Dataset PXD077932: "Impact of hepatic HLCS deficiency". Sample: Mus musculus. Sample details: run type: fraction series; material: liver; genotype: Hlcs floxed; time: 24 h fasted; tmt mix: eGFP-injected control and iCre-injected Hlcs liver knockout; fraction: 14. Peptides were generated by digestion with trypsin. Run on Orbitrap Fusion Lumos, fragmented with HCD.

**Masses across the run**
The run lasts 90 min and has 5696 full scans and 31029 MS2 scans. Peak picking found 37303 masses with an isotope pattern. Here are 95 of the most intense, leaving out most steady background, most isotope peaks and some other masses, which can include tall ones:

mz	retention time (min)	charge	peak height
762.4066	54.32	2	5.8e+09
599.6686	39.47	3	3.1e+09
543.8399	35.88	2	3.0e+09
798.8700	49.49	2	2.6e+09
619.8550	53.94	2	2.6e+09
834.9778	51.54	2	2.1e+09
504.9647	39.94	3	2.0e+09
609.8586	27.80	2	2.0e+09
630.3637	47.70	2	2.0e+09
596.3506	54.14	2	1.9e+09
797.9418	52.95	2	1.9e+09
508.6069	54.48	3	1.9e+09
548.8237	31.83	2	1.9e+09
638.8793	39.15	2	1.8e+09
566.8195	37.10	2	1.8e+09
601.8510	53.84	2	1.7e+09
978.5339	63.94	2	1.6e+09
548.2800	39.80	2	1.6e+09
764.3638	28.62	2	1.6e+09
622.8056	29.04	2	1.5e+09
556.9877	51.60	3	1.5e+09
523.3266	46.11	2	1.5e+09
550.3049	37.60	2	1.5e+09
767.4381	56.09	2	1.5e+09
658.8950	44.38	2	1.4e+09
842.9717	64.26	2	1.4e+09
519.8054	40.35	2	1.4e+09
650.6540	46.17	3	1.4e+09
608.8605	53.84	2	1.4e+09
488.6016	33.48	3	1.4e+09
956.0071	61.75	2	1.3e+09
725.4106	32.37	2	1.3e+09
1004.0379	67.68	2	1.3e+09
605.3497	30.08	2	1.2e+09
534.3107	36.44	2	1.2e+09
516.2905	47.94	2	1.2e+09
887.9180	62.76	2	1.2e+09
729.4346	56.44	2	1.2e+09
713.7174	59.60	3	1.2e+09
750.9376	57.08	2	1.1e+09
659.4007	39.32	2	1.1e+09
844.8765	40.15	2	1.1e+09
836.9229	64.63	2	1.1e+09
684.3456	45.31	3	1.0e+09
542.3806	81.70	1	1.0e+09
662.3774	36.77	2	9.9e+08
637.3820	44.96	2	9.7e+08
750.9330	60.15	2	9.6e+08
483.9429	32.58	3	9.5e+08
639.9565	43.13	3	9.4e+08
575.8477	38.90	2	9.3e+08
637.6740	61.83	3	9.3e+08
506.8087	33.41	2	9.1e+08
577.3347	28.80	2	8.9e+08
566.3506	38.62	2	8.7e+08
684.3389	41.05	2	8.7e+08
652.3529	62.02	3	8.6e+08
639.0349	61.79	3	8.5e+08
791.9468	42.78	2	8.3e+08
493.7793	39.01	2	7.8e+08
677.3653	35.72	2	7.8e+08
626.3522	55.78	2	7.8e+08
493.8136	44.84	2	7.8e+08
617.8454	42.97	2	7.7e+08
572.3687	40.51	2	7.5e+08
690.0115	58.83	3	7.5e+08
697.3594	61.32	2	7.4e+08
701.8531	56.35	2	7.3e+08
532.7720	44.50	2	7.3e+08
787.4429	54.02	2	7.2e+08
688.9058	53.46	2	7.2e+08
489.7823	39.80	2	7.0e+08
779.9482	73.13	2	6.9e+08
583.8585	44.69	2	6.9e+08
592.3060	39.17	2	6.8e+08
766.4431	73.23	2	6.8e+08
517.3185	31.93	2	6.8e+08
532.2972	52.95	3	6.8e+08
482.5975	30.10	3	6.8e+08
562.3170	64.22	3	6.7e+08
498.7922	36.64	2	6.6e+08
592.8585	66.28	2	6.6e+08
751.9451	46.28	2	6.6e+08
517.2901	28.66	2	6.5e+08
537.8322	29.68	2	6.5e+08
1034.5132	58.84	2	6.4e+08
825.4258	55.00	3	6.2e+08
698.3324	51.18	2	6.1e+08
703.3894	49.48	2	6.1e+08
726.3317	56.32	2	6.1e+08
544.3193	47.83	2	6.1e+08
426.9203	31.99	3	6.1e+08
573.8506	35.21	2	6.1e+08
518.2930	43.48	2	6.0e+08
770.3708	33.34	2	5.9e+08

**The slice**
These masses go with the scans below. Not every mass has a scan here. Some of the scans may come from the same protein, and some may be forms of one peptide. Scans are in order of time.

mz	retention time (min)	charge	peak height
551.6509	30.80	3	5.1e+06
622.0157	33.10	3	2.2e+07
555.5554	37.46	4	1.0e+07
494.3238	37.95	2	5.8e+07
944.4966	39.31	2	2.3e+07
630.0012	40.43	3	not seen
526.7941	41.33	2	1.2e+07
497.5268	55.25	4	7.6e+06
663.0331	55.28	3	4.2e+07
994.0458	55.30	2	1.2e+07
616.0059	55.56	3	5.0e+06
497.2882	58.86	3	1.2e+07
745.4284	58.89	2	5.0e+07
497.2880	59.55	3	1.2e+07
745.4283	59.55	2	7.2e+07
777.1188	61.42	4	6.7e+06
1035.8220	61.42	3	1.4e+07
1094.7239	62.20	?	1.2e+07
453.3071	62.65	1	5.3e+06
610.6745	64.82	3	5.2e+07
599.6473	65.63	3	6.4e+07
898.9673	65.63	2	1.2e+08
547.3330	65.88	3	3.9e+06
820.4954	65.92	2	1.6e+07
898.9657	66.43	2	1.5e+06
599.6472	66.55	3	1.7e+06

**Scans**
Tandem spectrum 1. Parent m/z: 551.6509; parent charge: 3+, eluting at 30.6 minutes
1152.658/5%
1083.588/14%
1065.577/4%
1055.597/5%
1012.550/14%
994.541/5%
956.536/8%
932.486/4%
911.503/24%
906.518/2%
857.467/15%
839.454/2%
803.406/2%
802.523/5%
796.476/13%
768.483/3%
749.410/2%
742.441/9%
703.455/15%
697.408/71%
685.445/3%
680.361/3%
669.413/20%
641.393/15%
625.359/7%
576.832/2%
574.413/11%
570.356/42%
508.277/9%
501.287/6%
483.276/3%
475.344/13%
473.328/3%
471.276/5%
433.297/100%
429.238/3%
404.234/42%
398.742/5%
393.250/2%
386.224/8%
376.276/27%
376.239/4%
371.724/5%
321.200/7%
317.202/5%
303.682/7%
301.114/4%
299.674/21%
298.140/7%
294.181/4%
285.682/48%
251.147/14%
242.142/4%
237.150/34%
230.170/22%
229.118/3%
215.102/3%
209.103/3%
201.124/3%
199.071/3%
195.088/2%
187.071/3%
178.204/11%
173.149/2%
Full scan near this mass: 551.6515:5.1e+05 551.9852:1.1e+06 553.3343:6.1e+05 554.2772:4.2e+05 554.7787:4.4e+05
Candidate sequences:
1. [+229.1629]-SSPPVVDTAHGK[+229.1629]: 0.99
Protein: Carboxylesterase 1F (Ces1f, Q91WU0)
Fragment annotation: y1 (376.276), y2 (433.297), y3 (570.356), y3(2+) (285.682), y4 (641.393), y4(2+) (321.200), y5 (742.441), y5(2+) (371.724), y6 (857.467), y6(2+) (429.238), y7 (956.536), y8 (1055.597), y9 (1152.658), y9(2+) (576.832), y10(2+) (625.359), b1 (317.202), b2 (404.234), b3 (501.287), b5 (697.408), b6 (796.476), b7 (911.503), b8 (1012.550), b9 (1083.588), y6-H2O (839.454), b2-H2O (386.224), b3-H2O (483.276), b8-H2O (994.541), b9-H2O (1065.577), a2 (376.239), a5 (669.413), a6 (768.483), HG internal (195.088), AH internal (209.103), VD internal (215.102), PPV internal (294.181), PPVV internal (393.250), PPVVD internal (508.277), tag ion (230.170)

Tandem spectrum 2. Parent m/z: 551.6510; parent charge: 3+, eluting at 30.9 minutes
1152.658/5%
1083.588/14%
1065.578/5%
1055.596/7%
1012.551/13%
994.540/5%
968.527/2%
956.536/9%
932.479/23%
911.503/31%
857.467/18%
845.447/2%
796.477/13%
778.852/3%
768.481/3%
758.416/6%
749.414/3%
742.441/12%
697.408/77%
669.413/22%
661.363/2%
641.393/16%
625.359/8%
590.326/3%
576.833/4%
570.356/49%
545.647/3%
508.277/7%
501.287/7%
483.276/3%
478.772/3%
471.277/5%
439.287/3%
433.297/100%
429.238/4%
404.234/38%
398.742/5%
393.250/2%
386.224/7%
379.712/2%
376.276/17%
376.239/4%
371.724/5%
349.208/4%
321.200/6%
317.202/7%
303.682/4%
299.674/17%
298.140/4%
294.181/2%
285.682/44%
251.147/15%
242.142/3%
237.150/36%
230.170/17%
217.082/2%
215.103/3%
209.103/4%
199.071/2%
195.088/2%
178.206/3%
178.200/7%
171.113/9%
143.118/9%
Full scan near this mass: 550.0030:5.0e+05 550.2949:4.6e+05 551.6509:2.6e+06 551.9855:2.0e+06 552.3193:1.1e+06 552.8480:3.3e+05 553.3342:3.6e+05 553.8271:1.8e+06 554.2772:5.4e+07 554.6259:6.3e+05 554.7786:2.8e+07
Same precursor as scan 1 and at about the same time. Shared peaks include scan 1's y5(2+), y6, y6(2+), y7, y8, y9, y9(2+) and y10(2+).
Candidate sequences:
1. [+229.1629]-SSPPVVDTAHGK[+229.1629]: 0.99
Protein: Carboxylesterase 1F (Ces1f, Q91WU0)
Fragment annotation: y1 (376.276), y2 (433.297), y3 (570.356), y3(2+) (285.682), y4 (641.393), y4(2+) (321.200), y5 (742.441), y5(2+) (371.724), y6 (857.467), y6(2+) (429.238), y7 (956.536), y7(2+) (478.772), y8 (1055.596), y9 (1152.658), y9(2+) (576.833), y10(2+) (625.359), b1 (317.202), b2 (404.234), b3 (501.287), b5 (697.408), b6 (796.477), b7 (911.503), b8 (1012.551), b9 (1083.588), b2-H2O (386.224), b3-H2O (483.276), b8-H2O (994.540), b9-H2O (1065.578), a2 (376.239), a5 (669.413), a6 (768.481), precursor-H2O(3+) (545.647), HG internal (195.088), DT-H2O internal (199.071), AH internal (209.103), VD internal (215.103), DT internal (217.082), PPV internal (294.181), PPVV internal (393.250), PPVVD internal (508.277), tag ion (230.170)

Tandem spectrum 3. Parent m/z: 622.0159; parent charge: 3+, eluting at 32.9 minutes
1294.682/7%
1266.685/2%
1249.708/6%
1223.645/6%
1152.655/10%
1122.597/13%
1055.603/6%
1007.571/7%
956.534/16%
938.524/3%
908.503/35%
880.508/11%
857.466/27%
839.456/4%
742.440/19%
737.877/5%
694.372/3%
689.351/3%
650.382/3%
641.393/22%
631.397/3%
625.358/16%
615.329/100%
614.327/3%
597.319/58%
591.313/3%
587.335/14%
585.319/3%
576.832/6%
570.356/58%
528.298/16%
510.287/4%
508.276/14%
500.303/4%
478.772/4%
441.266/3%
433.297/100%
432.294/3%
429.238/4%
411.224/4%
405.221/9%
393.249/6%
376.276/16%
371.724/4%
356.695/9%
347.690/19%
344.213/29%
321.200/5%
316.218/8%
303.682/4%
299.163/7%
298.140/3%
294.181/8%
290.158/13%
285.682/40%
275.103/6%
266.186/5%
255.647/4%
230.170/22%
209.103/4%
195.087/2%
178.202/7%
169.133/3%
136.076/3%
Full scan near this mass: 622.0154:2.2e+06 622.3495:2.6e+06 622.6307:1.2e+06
Against scan 2, this peptide measures about 211.09 Da heavier. Shared peaks include scan 2's y6, y6(2+), y7, y7(2+), y8, y9, y9(2+) and y10(2+). Moved by the same mass: scan 2's b1 to 528.298 (b3 here), b2 to 615.329 (b4 here), b5 to 908.503 (b7 here), b6 to 1007.571 (b8 here), b7 to 1122.597 (b9 here).
Candidate sequences:
1. [+229.1629]-NPSSPPVVDTAHGK[+229.1629]: 0.99
Protein: Carboxylesterase 1F (Ces1f, Q91WU0)
Fragment annotation: y1 (376.276), y2 (433.297), y3 (570.356), y3(2+) (285.682), y4 (641.393), y4(2+) (321.200), y5 (742.440), y5(2+) (371.724), y6 (857.466), y6(2+) (429.238), y7 (956.534), y7(2+) (478.772), y8 (1055.603), y9 (1152.655), y9(2+) (576.832), y10 (1249.708), y10(2+) (625.358), b1 (344.213), b2 (441.266), b3 (528.298), b4 (615.329), b7 (908.503), b8 (1007.571), b9 (1122.597), b10 (1223.645), b11 (1294.682), y6-H2O (839.456), y7-H2O (938.524), b3-H2O (510.287), b4-H2O (597.319), b5-H2O (694.372), a1 (316.218), a3 (500.303), a4 (587.335), a7 (880.508), a11 (1266.685), HG internal (195.087), AH internal (209.103), PPV internal (294.181), PPVV internal (393.249), PVVD internal (411.224), PPVVD internal (508.276), tag ion (230.170)

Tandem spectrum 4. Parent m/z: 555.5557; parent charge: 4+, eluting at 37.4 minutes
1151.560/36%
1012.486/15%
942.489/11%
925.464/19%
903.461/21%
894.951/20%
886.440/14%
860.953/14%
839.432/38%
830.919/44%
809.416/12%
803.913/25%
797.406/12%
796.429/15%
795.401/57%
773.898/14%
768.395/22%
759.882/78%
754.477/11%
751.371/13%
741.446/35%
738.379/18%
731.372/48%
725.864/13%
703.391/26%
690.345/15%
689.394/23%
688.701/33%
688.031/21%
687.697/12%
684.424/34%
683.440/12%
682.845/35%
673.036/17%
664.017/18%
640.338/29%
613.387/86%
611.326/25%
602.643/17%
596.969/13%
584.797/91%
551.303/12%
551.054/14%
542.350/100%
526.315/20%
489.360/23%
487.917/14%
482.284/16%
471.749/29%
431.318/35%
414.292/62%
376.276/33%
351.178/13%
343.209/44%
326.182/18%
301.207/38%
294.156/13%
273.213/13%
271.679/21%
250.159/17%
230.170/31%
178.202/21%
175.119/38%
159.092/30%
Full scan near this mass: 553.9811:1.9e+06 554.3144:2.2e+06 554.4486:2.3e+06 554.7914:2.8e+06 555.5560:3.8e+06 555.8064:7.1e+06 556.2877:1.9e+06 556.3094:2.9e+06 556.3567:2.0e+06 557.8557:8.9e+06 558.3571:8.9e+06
Candidate sequences:
1. [+229.1629]-ALQAAGPGRPEGAWERPAR: 0.99
Protein: Uncharacterized protein C2orf72 homolog (Q9CYS6)
Fragment annotation: y1 (175.119), y3 (343.209), y4(2+) (250.159), y8 (942.489), y8(2+) (471.749), y10(2+) (584.797), y14(2+) (768.395), y15(2+) (803.913), y16(2+) (839.432), y17(2+) (903.461), y17(3+) (602.643), y18(3+) (640.338), b1 (301.207), b2 (414.292), b3 (542.350), b4 (613.387), b5 (684.424), b6 (741.446), b9(2+) (526.315), b13(2+) (703.391), b14(2+) (796.429), b15(2+) (860.953), y3-NH3 (326.182), y4-NH3 (482.284), y5-NH3 (611.326), y6-NH3 (797.406), y8-NH3 (925.464), y10-NH3 (1151.560), y12-NH3(2+) (682.845), y13-NH3(2+) (731.372), y14-NH3(2+) (759.882), y15-NH3(2+) (795.401), y16-NH3(2+) (830.919), y17-NH3(2+) (894.951), a1 (273.213), precursor-H2O(4+) (551.054), precursor-NH3(4+) (551.303), immonium W (159.092), tag ion (230.170)

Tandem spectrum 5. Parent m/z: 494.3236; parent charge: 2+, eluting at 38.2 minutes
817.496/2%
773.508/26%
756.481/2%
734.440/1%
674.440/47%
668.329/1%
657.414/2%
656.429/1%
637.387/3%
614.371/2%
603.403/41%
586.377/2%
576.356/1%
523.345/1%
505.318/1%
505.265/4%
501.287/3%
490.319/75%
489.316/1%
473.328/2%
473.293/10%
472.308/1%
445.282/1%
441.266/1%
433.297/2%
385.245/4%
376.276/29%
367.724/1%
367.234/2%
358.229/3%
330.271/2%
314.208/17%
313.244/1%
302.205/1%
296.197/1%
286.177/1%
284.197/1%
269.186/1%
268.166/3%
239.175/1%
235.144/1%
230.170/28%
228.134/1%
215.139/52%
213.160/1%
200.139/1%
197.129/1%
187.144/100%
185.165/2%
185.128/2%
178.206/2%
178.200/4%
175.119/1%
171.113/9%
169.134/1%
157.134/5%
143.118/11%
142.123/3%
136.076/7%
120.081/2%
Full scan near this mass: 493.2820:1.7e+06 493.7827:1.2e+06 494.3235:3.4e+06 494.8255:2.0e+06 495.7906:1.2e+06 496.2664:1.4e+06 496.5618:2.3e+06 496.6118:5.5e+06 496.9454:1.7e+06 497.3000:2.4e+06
Candidate sequences:
1. TIVAINK[+229.1629]: 0.99
Protein: Electron transfer flavoprotein subunit alpha, mitochondrial (Etfa, Q99LC5)
Fragment annotation: y1 (376.276), y2 (490.319), y3 (603.403), y4 (674.440), y5 (773.508), b2 (215.139), b3 (314.208), b4 (385.245), y2-H2O (472.308), y2-NH3 (473.293), y3-NH3 (586.377), y4-H2O (656.429), y4-NH3 (657.414), y5-NH3 (756.481), b2-H2O (197.129), b3-H2O (296.197), b4-H2O (367.234), a2 (187.144), VA-CO internal (143.118), AI-CO internal (157.134), VA internal (171.113), AI internal (185.128), IV-CO internal (185.165), IN-CO internal (200.139), IV internal (213.160), IN internal (228.134), IVA internal (284.197), tag ion (230.170)

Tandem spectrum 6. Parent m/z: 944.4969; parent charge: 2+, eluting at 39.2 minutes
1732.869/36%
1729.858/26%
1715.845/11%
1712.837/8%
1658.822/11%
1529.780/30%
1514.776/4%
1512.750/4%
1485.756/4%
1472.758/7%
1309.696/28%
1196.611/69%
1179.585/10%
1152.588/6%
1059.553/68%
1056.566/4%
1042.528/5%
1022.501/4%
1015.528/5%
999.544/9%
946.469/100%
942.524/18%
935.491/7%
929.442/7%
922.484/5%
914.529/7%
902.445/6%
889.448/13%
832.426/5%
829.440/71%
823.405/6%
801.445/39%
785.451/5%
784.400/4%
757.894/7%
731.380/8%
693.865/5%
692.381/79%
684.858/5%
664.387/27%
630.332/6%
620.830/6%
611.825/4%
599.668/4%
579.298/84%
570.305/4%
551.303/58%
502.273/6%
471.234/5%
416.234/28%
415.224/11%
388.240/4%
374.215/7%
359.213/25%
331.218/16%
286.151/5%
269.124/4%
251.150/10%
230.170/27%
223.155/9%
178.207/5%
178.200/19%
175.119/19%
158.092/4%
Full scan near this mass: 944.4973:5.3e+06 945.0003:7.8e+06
Candidate sequences:
1. [+229.1629]-EGYLHIGGTTQQAQR: 0.99
Protein: Carboxylesterase 1F (Ces1f, Q91WU0)
Fragment annotation: y1 (175.119), y3 (374.215), y4 (502.273), y5 (630.332), y6 (731.380), y7 (832.426), y8 (889.448), y9 (946.469), y10 (1059.553), y11 (1196.611), y12 (1309.696), y13 (1472.758), y14 (1529.780), b1 (359.213), b2 (416.234), b3 (579.298), b4 (692.381), b5 (829.440), b6 (942.524), b7 (999.544), b8 (1056.566), b11(2+) (693.865), b12 (1514.776), b12(2+) (757.894), y1-NH3 (158.092), y2-NH3 (286.151), y9-NH3 (929.442), y10-NH3 (1042.528), y11-NH3 (1179.585), y14-NH3 (1512.750), b9-H2O(2+) (570.305), b10-H2O(2+) (620.830), b11-H2O(2+) (684.858), b13-H2O(2+) (784.400), a1 (331.218), a2 (388.240), a3 (551.303), a4 (664.387), a5 (801.445), a6 (914.529), precursor-H2O(2+) (935.491), LH-CO internal (223.155), LH internal (251.150), GYLH internal (471.234), tag ion (230.170)

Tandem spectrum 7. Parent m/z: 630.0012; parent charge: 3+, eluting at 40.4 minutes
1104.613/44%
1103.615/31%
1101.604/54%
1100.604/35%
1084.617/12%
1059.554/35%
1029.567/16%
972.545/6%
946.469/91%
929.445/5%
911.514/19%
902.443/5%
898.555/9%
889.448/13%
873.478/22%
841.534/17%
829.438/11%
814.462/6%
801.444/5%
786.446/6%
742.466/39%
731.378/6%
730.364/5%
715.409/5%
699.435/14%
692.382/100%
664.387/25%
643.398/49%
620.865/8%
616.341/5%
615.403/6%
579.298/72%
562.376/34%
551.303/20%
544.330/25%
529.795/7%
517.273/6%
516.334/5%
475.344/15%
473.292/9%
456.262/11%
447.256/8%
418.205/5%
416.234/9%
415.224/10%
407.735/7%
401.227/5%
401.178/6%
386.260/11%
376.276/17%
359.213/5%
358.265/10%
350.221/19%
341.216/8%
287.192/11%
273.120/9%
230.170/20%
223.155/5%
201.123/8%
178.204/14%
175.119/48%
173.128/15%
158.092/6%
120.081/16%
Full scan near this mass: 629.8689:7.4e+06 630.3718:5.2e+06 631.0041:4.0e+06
The same neutral mass as scan 6, in a different charge state. Recurring here: scan 6's b3, b4, b5, y1, y6, y8, y9 and y10.
Candidate sequences:
1. [+229.1629]-EGYLHIGGTTQQAQR: 0.99
Protein: Carboxylesterase 1F (Ces1f, Q91WU0)
Fragment annotation: y1 (175.119), y6 (731.378), y8 (889.448), y9 (946.469), y10 (1059.554), b1 (359.213), b2 (416.234), b3 (579.298), b4 (692.382), b5 (829.438), b5(2+) (415.224), y1-NH3 (158.092), y9-NH3 (929.445), a3 (551.303), a4 (664.387), a5 (801.444), tag ion (230.170)
Apparently also in the isolation window: [+229.1629]-GVSAVVVGADR (2+), giving b2 (386.260), y4 (418.205), b3 (473.292), y5 (517.273), b4 (544.330), y6 (616.341), b5 (643.398), y7 (715.409), b6 (742.466), y8 (786.446), b7 (841.534), y9 (873.478), b8 (898.555), y10 (972.545), b10 (1084.617)

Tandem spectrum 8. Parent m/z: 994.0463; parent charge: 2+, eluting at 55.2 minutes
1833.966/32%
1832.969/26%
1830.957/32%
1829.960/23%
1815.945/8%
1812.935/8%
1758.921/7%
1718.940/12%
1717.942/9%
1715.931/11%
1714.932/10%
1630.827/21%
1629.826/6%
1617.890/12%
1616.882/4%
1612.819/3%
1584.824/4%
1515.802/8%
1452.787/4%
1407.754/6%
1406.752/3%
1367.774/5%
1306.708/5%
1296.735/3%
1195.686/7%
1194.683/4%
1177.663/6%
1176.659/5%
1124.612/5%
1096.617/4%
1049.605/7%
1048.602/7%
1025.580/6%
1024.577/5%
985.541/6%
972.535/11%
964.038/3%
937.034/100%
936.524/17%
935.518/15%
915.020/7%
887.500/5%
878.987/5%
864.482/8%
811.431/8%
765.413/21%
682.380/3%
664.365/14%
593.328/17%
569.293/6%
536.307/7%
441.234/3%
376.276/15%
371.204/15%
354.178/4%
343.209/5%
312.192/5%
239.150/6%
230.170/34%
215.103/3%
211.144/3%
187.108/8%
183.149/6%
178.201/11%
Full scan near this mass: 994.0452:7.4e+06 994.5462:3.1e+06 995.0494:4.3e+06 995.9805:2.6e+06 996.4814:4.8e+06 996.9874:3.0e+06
Candidate sequences:
1. DVRPITEQIAVTAGC[+57.0215]K[+229.1629]: 0.99
Protein: Carboxylesterase 1F (Ces1f, Q91WU0)
Fragment annotation: y1 (376.276), y2 (536.307), y3 (593.328), y4 (664.365), y5 (765.413), y6 (864.482), y7 (935.518), y8 (1048.602), y9 (1176.659), y11 (1406.752), y13 (1616.882), y15(2+) (936.524), b2 (215.103), b3 (371.204), b7 (811.431), b3-NH3 (354.178), b12-NH3 (1306.708), a2 (187.108), a3 (343.209), precursor-NH3(2+) (985.541), PIT internal (312.192), PITE internal (441.234), PITEQ internal (569.293), PITEQI internal (682.380), tag ion (230.170), y8+i (1049.605), y9+i (1177.663)

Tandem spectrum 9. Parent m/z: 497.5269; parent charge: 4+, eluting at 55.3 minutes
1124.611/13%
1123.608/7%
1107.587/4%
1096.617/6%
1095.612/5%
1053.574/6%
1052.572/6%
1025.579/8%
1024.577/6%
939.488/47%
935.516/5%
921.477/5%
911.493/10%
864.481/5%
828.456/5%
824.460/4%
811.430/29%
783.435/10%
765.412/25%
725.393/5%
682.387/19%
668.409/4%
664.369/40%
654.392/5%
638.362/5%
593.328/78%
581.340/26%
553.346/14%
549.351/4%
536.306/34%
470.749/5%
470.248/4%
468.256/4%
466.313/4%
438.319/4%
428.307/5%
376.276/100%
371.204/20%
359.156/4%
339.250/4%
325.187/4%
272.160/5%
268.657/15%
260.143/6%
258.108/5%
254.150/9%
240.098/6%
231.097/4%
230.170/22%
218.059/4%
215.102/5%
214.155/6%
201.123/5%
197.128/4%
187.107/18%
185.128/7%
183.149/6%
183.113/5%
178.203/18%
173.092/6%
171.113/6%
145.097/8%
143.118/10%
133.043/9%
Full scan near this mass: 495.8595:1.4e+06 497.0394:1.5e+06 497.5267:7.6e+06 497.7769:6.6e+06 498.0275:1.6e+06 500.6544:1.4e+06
Same neutral mass as scan 8, at another charge and at about the same time. Shared peaks include that scan's b7, y1, y2, y3, y4, y5, y6 and y7.
Candidate sequences:
1. DVRPITEQIAVTAGC[+57.0215]K[+229.1629]: 0.99
Protein: Carboxylesterase 1F (Ces1f, Q91WU0)
Fragment annotation: y1 (376.276), y2 (536.306), y2(2+) (268.657), y3 (593.328), y4 (664.369), y5 (765.412), y6 (864.481), y7 (935.516), b2 (215.102), b3 (371.204), b4 (468.256), b5 (581.340), b6 (682.387), b7 (811.430), b8 (939.488), b8(2+) (470.248), b9 (1052.572), b10 (1123.608), y2-NH3(2+) (260.143), b8-H2O (921.477), a2 (187.107), a5 (553.346), a6 (654.392), a7 (783.435), a8 (911.493), a9 (1024.577), a10 (1095.612), AV-CO internal (143.118), TA-CO internal (145.097), AV internal (171.113), TA internal (173.092), VT-H2O internal (183.113), IA internal (185.128), VT internal (201.123), GC[+57.0215] internal (218.059), TE internal (231.097), EQ-H2O internal (240.098), AVT-H2O internal (254.150), EQ internal (258.108), AVT internal (272.160), TEQ internal (359.156), VRPI internal (466.313), immonium C(cam) (133.043), tag ion (230.170), a9+i (1025.579), b9+i (1053.574)

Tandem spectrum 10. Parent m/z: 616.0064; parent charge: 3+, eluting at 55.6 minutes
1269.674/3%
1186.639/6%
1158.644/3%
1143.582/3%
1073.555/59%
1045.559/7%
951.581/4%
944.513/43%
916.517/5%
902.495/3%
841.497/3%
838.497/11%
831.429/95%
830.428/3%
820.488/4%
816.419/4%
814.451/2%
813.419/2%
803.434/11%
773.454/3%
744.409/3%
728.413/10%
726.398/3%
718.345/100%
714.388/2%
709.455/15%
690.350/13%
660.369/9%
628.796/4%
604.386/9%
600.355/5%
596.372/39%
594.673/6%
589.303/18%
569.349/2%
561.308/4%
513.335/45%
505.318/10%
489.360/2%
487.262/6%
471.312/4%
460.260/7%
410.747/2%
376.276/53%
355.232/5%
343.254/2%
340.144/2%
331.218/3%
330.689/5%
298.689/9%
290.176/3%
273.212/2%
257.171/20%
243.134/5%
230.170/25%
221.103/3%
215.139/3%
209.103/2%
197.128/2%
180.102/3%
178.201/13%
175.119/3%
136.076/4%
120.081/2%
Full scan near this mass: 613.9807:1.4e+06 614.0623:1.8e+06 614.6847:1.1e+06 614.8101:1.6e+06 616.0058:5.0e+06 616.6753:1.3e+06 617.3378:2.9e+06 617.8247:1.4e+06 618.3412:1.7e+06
Candidate sequences:
1. [+229.1629]-TEEELLEIM[+15.9949]HK[+229.1629]: 0.99
Protein: Carboxylesterase 1F (Ces1f, Q91WU0)
Fragment annotation: y1 (376.276), y2 (513.335), y2(2+) (257.171), y3 (660.369), y3(2+) (330.689), y4 (773.454), y5 (902.495), b1 (331.218), b2 (460.260), b3 (589.303), b4 (718.345), b5 (831.429), b6 (944.513), b7 (1073.555), b8 (1186.639), y3-CH4SO (596.372), y3-CH4SO(2+) (298.689), y4-CH4SO (709.455), y5-CH4SO (838.497), y6-CH4SO (951.581), b5-H2O (813.419), b9-CH4SO (1269.674), a3 (561.308), a4 (690.350), a5 (803.434), a6 (916.517), a7 (1045.559), a8 (1158.644), precursor-CH4SO(3+) (594.673), EL-CO internal (215.139), EL internal (243.134), tag ion (230.170)

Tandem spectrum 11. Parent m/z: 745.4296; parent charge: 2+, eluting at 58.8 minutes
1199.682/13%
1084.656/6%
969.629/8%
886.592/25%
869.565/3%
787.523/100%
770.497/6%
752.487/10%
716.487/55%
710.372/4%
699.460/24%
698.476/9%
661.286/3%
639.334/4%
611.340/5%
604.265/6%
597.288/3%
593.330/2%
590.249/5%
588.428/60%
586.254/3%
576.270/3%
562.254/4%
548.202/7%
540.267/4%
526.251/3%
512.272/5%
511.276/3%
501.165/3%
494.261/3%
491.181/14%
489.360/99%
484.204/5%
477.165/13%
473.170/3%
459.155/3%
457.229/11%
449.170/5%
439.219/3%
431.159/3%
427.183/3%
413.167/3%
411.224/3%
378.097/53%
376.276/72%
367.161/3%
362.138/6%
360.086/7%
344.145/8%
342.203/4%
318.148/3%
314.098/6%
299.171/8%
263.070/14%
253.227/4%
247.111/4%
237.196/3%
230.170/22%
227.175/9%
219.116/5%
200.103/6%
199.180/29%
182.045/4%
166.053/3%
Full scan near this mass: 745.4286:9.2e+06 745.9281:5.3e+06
Candidate sequences:
1. LIDDM[+15.9949]VAQVLK[+229.1629]: 0.99
Protein: Isocitrate dehydrogenase [NADP], mitochondrial (Idh2, P54071)
Fragment annotation: y1 (376.276), y2 (489.360), y3 (588.428), y4 (716.487), y5 (787.523), y6 (886.592), b2 (227.175), b3 (342.203), b4 (457.229), b5 (604.265), y4-H2O (698.476), y4-NH3 (699.460), y5-NH3 (770.497), y6-NH3 (869.565), y7-CH4SO (969.629), y8-CH4SO (1084.656), y9-CH4SO (1199.682), b4-H2O (439.219), b5-CH4SO (540.267), b5-H2O (586.254), b6-CH4SO (639.334), b7-CH4SO (710.372), a2 (199.180), a5 (576.270), AQ internal (200.103), M[+15.9949]V-CO internal (219.116), M[+15.9949]V internal (247.111), DM[+15.9949] internal (263.070), VAQ internal (299.171), M[+15.9949]VA internal (318.148), IDD internal (344.145), DM[+15.9949]V internal (362.138), DDM[+15.9949] internal (378.097), DDM[+15.9949]V internal (477.165), IDDM[+15.9949] internal (491.181), tag ion (230.170)

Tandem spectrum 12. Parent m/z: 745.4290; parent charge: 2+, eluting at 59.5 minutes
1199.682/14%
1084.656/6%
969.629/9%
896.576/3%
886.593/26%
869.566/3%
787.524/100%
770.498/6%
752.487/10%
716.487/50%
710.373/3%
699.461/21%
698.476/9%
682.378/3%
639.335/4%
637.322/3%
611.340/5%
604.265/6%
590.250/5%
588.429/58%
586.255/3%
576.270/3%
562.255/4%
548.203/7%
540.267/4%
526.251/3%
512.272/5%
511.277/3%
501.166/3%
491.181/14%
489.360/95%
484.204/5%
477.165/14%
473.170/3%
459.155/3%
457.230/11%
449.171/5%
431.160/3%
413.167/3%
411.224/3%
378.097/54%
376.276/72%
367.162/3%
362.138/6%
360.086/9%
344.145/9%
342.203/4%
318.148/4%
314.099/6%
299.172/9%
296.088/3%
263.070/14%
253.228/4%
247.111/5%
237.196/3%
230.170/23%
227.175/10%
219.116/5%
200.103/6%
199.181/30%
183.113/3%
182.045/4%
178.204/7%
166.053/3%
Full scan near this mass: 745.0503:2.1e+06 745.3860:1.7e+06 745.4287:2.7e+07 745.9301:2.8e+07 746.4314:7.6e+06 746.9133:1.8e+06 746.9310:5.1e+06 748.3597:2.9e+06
Same precursor as scan 11. Recurring here: that scan's b4, b5, y1, y2, y3, y4, y5 and y6.
Candidate sequences:
1. LIDDM[+15.9949]VAQVLK[+229.1629]: 0.99
Protein: Isocitrate dehydrogenase [NADP], mitochondrial (Idh2, P54071)
Fragment annotation: y1 (376.276), y2 (489.360), y3 (588.429), y4 (716.487), y5 (787.524), y6 (886.593), b2 (227.175), b3 (342.203), b4 (457.230), b5 (604.265), y4-H2O (698.476), y4-NH3 (699.461), y5-NH3 (770.498), y6-NH3 (869.566), y7-CH4SO (969.629), y8-CH4SO (1084.656), y9-CH4SO (1199.682), b5-CH4SO (540.267), b5-H2O (586.255), b6-CH4SO (639.335), b7-CH4SO (710.373), a2 (199.181), a5 (576.270), AQ internal (200.103), M[+15.9949]V-CO internal (219.116), M[+15.9949]V internal (247.111), DM[+15.9949] internal (263.070), VAQ internal (299.172), M[+15.9949]VA internal (318.148), IDD internal (344.145), DM[+15.9949]V internal (362.138), DDM[+15.9949] internal (378.097), DDM[+15.9949]V internal (477.165), IDDM[+15.9949] internal (491.181), tag ion (230.170)

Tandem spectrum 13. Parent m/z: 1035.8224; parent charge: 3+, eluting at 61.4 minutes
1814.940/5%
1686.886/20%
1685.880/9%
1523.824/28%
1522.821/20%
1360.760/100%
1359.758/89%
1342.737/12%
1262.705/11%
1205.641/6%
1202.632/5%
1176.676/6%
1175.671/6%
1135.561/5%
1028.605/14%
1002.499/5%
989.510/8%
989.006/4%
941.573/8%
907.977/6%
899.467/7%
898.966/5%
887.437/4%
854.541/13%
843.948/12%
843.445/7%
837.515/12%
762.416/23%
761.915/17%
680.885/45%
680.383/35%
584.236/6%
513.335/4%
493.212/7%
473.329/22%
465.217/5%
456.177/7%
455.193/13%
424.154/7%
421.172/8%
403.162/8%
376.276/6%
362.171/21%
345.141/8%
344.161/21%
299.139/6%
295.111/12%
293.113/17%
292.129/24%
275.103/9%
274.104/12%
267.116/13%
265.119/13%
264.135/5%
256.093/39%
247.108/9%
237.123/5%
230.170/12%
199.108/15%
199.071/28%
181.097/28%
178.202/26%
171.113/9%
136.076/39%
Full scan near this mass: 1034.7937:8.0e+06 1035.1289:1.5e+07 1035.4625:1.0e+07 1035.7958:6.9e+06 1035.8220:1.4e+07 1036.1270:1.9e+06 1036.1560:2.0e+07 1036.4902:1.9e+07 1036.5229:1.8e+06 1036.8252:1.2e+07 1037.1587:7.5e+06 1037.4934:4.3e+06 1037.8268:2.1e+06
Candidate sequences:
1. DTGAPTYMYEYQYYPSFSSPQRPK[+229.1629]: 0.99
Protein: Carboxylesterase 1F (Ces1f, Q91WU0)
Fragment annotation: y1 (376.276), y2 (473.329), y5 (854.541), y6 (941.573), y7 (1028.605), y8 (1175.671), y9 (1262.705), y10 (1359.758), y10(2+) (680.383), y11 (1522.821), y11(2+) (761.915), y12 (1685.880), y12(2+) (843.445), y14(2+) (989.006), b3 (274.104), b4 (345.141), y5-NH3 (837.515), y10-NH3 (1342.737), y13-NH3(2+) (898.966), b2-H2O (199.071), b3-H2O (256.093), PT-CO internal (171.113), PT-H2O internal (181.097), PT internal (199.108), TY-CO internal (237.123), TY-H2O internal (247.108), YQ-CO internal (264.135), TY internal (265.119), YM-CO internal (267.116), YE-H2O internal (275.103), YQ internal (292.129), YE internal (293.113), YM internal (295.111), PTY-H2O internal (344.161), PTY internal (362.171), EYQ-H2O internal (403.162), EYQ internal (421.172), MYE internal (424.154), YQY internal (455.193), YEY internal (456.177), PTYM internal (493.212), YEYQ internal (584.236), immonium Y (136.076), tag ion (230.170), y10(2+)+i (680.885), y11(2+)+i (762.416), y12(2+)+i (843.948), y13-NH3(2+)+i (899.467), y14(2+)+i (989.510), y8+i (1176.676), y10+i (1360.760), y11+i (1523.824)

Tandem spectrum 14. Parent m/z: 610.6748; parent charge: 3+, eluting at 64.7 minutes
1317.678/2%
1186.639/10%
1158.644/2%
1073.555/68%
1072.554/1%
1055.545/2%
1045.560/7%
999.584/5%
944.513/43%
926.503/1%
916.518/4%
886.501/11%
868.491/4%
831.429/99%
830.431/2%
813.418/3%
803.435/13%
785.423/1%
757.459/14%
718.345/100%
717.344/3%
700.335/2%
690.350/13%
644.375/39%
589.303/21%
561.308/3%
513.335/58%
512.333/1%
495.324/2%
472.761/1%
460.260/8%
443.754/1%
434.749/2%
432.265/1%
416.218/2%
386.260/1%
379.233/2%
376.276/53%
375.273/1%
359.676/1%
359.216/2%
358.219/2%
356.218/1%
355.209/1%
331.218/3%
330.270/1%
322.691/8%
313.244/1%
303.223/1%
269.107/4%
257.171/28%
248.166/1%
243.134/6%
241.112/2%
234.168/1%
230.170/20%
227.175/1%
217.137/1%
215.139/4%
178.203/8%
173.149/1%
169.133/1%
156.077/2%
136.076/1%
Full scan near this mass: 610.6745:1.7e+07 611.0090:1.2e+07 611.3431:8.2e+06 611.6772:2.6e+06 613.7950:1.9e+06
Relative to scan 10, this peptide measures about 15.99 Da lighter. The peaks in common include that scan's b4, b5, b6, b7, b8, y1, y2 and y2(2+). Shifted by that mass, divided by the ion's charge: that scan's y3 to 644.375, y3(2+) to 322.691, y4 to 757.459, y5 to 886.501.
Candidate sequences:
1. [+229.1629]-TEEELLEIMHK[+229.1629]: 0.99
Protein: Carboxylesterase 1F (Ces1f, Q91WU0)
Fragment annotation: y1 (376.276), y2 (513.335), y2(2+) (257.171), y3 (644.375), y3(2+) (322.691), y4 (757.459), y4(2+) (379.233), y5 (886.501), y5(2+) (443.754), y6 (999.584), b1 (331.218), b2 (460.260), b3 (589.303), b4 (718.345), b5 (831.429), b6 (944.513), b7 (1073.555), b8 (1186.639), b9 (1317.678), y2-H2O (495.324), y5-H2O (868.491), y5-H2O(2+) (434.749), b4-H2O (700.335), b5-H2O (813.418), b6-H2O (926.503), b7-H2O (1055.545), a1 (303.223), a2 (432.265), a3 (561.308), a4 (690.350), a5 (803.435), a6 (916.518), a7 (1045.560), a8 (1158.644), EL-CO internal (215.139), LL internal (227.175), MH-CO internal (241.112), EL internal (243.134), MH internal (269.107), ELL internal (356.218), tag ion (230.170)

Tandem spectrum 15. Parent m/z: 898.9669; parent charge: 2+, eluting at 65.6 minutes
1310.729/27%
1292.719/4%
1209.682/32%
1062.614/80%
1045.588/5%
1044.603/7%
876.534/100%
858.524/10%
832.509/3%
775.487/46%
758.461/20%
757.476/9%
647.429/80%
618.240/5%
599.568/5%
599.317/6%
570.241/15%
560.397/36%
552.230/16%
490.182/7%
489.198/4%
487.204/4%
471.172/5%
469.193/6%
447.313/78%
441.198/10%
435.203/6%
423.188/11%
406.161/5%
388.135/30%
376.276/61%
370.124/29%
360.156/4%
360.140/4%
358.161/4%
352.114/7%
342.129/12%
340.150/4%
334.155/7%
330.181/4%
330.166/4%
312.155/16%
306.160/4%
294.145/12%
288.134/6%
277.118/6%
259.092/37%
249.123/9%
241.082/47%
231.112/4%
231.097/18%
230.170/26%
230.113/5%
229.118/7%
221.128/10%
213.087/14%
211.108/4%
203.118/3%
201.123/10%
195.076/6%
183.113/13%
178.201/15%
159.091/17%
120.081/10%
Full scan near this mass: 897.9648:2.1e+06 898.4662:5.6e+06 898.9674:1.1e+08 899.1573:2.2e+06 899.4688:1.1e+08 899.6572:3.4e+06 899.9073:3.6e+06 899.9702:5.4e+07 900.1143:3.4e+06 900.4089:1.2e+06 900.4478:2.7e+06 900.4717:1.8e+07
Candidate sequences:
1. EEEVTFWTQSLAK[+229.1629]: 0.99
Protein: Carboxylesterase 1F (Ces1f, Q91WU0)
Fragment annotation: y1 (376.276), y2 (447.313), y3 (560.397), y4 (647.429), y5 (775.487), y6 (876.534), y7 (1062.614), y8 (1209.682), y9 (1310.729), b2 (259.092), b3 (388.135), b4 (487.204), y5-H2O (757.476), y5-NH3 (758.461), y6-H2O (858.524), y7-H2O (1044.603), y7-NH3 (1045.588), y9-H2O (1292.719), b2-H2O (241.082), b3-H2O (370.124), b4-H2O (469.193), b5-H2O (570.241), a2 (231.097), a3 (360.140), VT-H2O internal (183.113), VT internal (201.123), EV-H2O internal (211.108), TF-CO internal (221.128), EV internal (229.118), TQ internal (230.113), TF-H2O internal (231.112), TF internal (249.123), WT internal (288.134), FW-CO internal (306.160), EVT-H2O internal (312.155), EVT internal (330.166), FW internal (334.155), EEV-H2O internal (340.150), EEV internal (358.161), TFW internal (435.203), immonium F (120.081), immonium W (159.091), tag ion (230.170)

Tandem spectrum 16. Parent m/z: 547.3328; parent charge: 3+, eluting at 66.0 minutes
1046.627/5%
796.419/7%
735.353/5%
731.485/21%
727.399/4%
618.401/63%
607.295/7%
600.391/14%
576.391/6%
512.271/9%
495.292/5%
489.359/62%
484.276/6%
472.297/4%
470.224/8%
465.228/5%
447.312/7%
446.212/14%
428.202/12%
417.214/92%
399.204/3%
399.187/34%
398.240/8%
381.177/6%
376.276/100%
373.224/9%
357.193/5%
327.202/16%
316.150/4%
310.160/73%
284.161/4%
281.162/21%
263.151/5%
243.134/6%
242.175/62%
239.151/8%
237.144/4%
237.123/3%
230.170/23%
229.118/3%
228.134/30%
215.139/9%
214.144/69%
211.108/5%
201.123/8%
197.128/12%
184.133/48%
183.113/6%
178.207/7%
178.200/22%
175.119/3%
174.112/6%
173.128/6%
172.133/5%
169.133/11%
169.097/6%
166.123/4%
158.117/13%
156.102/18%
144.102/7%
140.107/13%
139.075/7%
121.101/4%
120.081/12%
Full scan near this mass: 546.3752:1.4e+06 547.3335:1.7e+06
Candidate sequences:
1. LNVAPVSDIIEIK[+229.1629]: 0.99
Protein: Electron transfer flavoprotein subunit alpha, mitochondrial (Etfa, Q99LC5)
Fragment annotation: y1 (376.276), y2 (489.359), y3 (618.401), y4 (731.485), y7 (1046.627), b2 (228.134), b3 (327.202), b4 (398.240), b5 (495.292), b8 (796.419), y3-H2O (600.391), b2-NH3 (211.108), PVS internal (284.161), SDI internal (316.150), PVSD internal (399.187), PVSDI internal (512.271), tag ion (230.170)

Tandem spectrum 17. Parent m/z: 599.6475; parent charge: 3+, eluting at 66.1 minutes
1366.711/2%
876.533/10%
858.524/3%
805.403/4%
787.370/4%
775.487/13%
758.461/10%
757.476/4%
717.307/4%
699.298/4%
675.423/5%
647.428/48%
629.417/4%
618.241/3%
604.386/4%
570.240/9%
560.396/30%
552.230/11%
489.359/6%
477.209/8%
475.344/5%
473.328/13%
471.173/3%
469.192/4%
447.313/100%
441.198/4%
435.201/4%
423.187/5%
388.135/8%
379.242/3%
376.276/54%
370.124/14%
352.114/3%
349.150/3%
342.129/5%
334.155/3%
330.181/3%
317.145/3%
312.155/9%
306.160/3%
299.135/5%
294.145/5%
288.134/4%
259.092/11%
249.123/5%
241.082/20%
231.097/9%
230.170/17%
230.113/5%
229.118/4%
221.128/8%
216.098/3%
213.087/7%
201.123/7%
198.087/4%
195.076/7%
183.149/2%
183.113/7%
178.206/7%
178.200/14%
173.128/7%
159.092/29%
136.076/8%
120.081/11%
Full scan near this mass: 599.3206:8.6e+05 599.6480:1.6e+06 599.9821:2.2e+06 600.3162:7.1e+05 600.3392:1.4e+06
Same neutral mass as scan 15, at another charge and at about the same time. Shared peaks include that scan's b2, b3, y1, y2, y3, y4, y5 and y6.
Candidate sequences:
1. EEEVTFWTQSLAK[+229.1629]: 0.99
Protein: Carboxylesterase 1F (Ces1f, Q91WU0)
Fragment annotation: y1 (376.276), y2 (447.313), y3 (560.396), y4 (647.428), y5 (775.487), y6 (876.533), b2 (259.092), b3 (388.135), y4-H2O (629.417), y5-H2O (757.476), y5-NH3 (758.461), y5-H2O(2+) (379.242), y6-H2O (858.524), b2-H2O (241.082), b3-H2O (370.124), b4-H2O (469.192), b5-H2O (570.240), b6-H2O (717.307), a2 (231.097), VT-CO internal (173.128), VT-H2O internal (183.113), QS-H2O internal (198.087), VT internal (201.123), QS internal (216.098), TF-CO internal (221.128), EV internal (229.118), TQ internal (230.113), TF internal (249.123), WT internal (288.134), TQS-H2O internal (299.135), FW-CO internal (306.160), TQS internal (317.145), FW internal (334.155), TFW internal (435.201), immonium F (120.081), immonium W (159.092), tag ion (230.170)

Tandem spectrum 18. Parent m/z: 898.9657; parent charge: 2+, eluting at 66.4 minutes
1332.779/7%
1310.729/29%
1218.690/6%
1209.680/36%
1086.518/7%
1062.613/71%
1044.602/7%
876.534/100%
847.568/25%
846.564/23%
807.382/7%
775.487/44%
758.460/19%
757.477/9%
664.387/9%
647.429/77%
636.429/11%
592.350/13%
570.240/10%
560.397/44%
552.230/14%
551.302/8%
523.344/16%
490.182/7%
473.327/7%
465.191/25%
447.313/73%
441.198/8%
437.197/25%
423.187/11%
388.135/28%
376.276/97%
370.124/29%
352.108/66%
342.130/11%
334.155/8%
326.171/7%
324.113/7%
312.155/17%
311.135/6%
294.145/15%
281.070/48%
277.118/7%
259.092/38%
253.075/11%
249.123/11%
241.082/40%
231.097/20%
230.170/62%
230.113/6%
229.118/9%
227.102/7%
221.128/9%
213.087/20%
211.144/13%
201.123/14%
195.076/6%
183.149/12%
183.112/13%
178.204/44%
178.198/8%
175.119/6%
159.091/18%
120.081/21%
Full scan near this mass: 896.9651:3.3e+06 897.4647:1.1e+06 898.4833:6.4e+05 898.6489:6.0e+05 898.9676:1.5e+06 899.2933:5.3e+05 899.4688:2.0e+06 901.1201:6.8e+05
The same precursor as scan 15. Shared peaks include scan 15's y2, y3, y4, y5, y6, y7, y8 and y9.
Candidate sequences:
1. EEEVTFWTQSLAK[+229.1629]: 0.99
Protein: Carboxylesterase 1F (Ces1f, Q91WU0)
Fragment annotation: y1 (376.276), y2 (447.313), y3 (560.397), y4 (647.429), y5 (775.487), y6 (876.534), y7 (1062.613), y8 (1209.680), y9 (1310.729), b2 (259.092), b3 (388.135), y5-H2O (757.477), y5-NH3 (758.460), y7-H2O (1044.602), b2-H2O (241.082), b3-H2O (370.124), b5-H2O (570.240), a2 (231.097), VT-H2O internal (183.112), VT internal (201.123), TF-CO internal (221.128), EV internal (229.118), TQ internal (230.113), TF internal (249.123), FW internal (334.155), immonium F (120.081), immonium W (159.091), tag ion (230.170)

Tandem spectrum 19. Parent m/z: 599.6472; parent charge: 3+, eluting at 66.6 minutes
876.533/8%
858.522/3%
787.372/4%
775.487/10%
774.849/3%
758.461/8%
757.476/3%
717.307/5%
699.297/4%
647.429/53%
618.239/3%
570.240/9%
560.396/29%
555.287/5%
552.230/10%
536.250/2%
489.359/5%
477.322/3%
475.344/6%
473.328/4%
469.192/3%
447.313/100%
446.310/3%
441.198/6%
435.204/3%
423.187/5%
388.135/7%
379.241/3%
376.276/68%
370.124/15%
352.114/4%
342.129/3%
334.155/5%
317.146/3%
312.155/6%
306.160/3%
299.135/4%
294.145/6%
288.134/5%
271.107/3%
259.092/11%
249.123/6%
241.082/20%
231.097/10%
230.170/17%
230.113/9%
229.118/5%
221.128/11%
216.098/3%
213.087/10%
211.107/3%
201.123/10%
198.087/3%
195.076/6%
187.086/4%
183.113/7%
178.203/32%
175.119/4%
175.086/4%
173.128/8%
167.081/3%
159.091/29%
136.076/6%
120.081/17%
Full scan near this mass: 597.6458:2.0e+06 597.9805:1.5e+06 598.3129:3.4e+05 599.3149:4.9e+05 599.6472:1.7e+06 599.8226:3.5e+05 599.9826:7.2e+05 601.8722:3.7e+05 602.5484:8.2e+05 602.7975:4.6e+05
The same neutral mass as scan 15, at another charge. Recurring here: scan 15's b2, b3, y1, y2, y3, y4, y5 and y6.
Candidate sequences:
1. EEEVTFWTQSLAK[+229.1629]: 0.99
Protein: Carboxylesterase 1F (Ces1f, Q91WU0)
Fragment annotation: y1 (376.276), y2 (447.313), y3 (560.396), y4 (647.429), y5 (775.487), y6 (876.533), b2 (259.092), b3 (388.135), y5-H2O (757.476), y5-NH3 (758.461), y5-H2O(2+) (379.241), y6-H2O (858.522), b2-H2O (241.082), b3-H2O (370.124), b4-H2O (469.192), b5-H2O (570.240), b6-H2O (717.307), a2 (231.097), VT-CO internal (173.128), VT-H2O internal (183.113), QS-H2O internal (198.087), VT internal (201.123), EV-H2O internal (211.107), QS internal (216.098), TF-CO internal (221.128), EV internal (229.118), TQ internal (230.113), TF internal (249.123), WT internal (288.134), TQS-H2O internal (299.135), FW-CO internal (306.160), TQS internal (317.146), FW internal (334.155), TFW internal (435.204), TFWT internal (536.250), immonium F (120.081), immonium W (159.091), tag ion (230.170)

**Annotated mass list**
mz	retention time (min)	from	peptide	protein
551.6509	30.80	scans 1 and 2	[+229.1629]-SSPPVVDTAHGK[+229.1629]	Ces1f
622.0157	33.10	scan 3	[+229.1629]-NPSSPPVVDTAHGK[+229.1629]	Ces1f
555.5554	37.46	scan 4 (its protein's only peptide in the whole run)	[+229.1629]-ALQAAGPGRPEGAWERPAR	Uncharacterized protein C2orf72 homolog (Q9CYS6) (rests on one peptide)
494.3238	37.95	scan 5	TIVAINK[+229.1629]	Etfa
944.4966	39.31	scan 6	[+229.1629]-EGYLHIGGTTQQAQR	Ces1f
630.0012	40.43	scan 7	[+229.1629]-EGYLHIGGTTQQAQR	Ces1f
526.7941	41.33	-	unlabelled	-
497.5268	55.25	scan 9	DVRPITEQIAVTAGC[+57.0215]K[+229.1629]	Ces1f
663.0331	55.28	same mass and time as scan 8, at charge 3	DVRPITEQIAVTAGC[+57.0215]K[+229.1629]	Ces1f
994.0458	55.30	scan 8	DVRPITEQIAVTAGC[+57.0215]K[+229.1629]	Ces1f
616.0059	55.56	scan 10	[+229.1629]-TEEELLEIM[+15.9949]HK[+229.1629]	Ces1f
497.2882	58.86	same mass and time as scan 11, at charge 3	LIDDM[+15.9949]VAQVLK[+229.1629]	Idh2
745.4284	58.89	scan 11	LIDDM[+15.9949]VAQVLK[+229.1629]	Idh2
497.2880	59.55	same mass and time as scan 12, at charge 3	LIDDM[+15.9949]VAQVLK[+229.1629]	Idh2
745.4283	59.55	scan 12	LIDDM[+15.9949]VAQVLK[+229.1629]	Idh2
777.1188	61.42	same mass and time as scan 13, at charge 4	DTGAPTYMYEYQYYPSFSSPQRPK[+229.1629]	Ces1f
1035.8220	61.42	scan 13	DTGAPTYMYEYQYYPSFSSPQRPK[+229.1629]	Ces1f
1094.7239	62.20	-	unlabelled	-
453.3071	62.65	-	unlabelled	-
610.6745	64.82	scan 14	[+229.1629]-TEEELLEIMHK[+229.1629]	Ces1f
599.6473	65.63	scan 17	EEEVTFWTQSLAK[+229.1629]	Ces1f
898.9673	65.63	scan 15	EEEVTFWTQSLAK[+229.1629]	Ces1f
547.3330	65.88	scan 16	LNVAPVSDIIEIK[+229.1629]	Etfa
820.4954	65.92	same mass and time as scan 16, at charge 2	LNVAPVSDIIEIK[+229.1629]	Etfa
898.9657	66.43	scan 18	EEEVTFWTQSLAK[+229.1629]	Ces1f
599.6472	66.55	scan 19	EEEVTFWTQSLAK[+229.1629]	Ces1f

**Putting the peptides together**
- Scans 1, 2, 3, 6, 7, 8, 9, 10, 13, 14, 15, 17, 18 and 19: 7 peptides of Carboxylesterase 1F (Ces1f, Q91WU0). These scans cover residues 19-32, 259-274, 289-299, 437-460, 522-536 and 539-551 of its 561 residues.
- Scans 5 and 16: 2 peptides of Electron transfer flavoprotein subunit alpha, mitochondrial (Etfa, Q99LC5). These scans cover residues 127-139 and 295-301 of its 333 residues.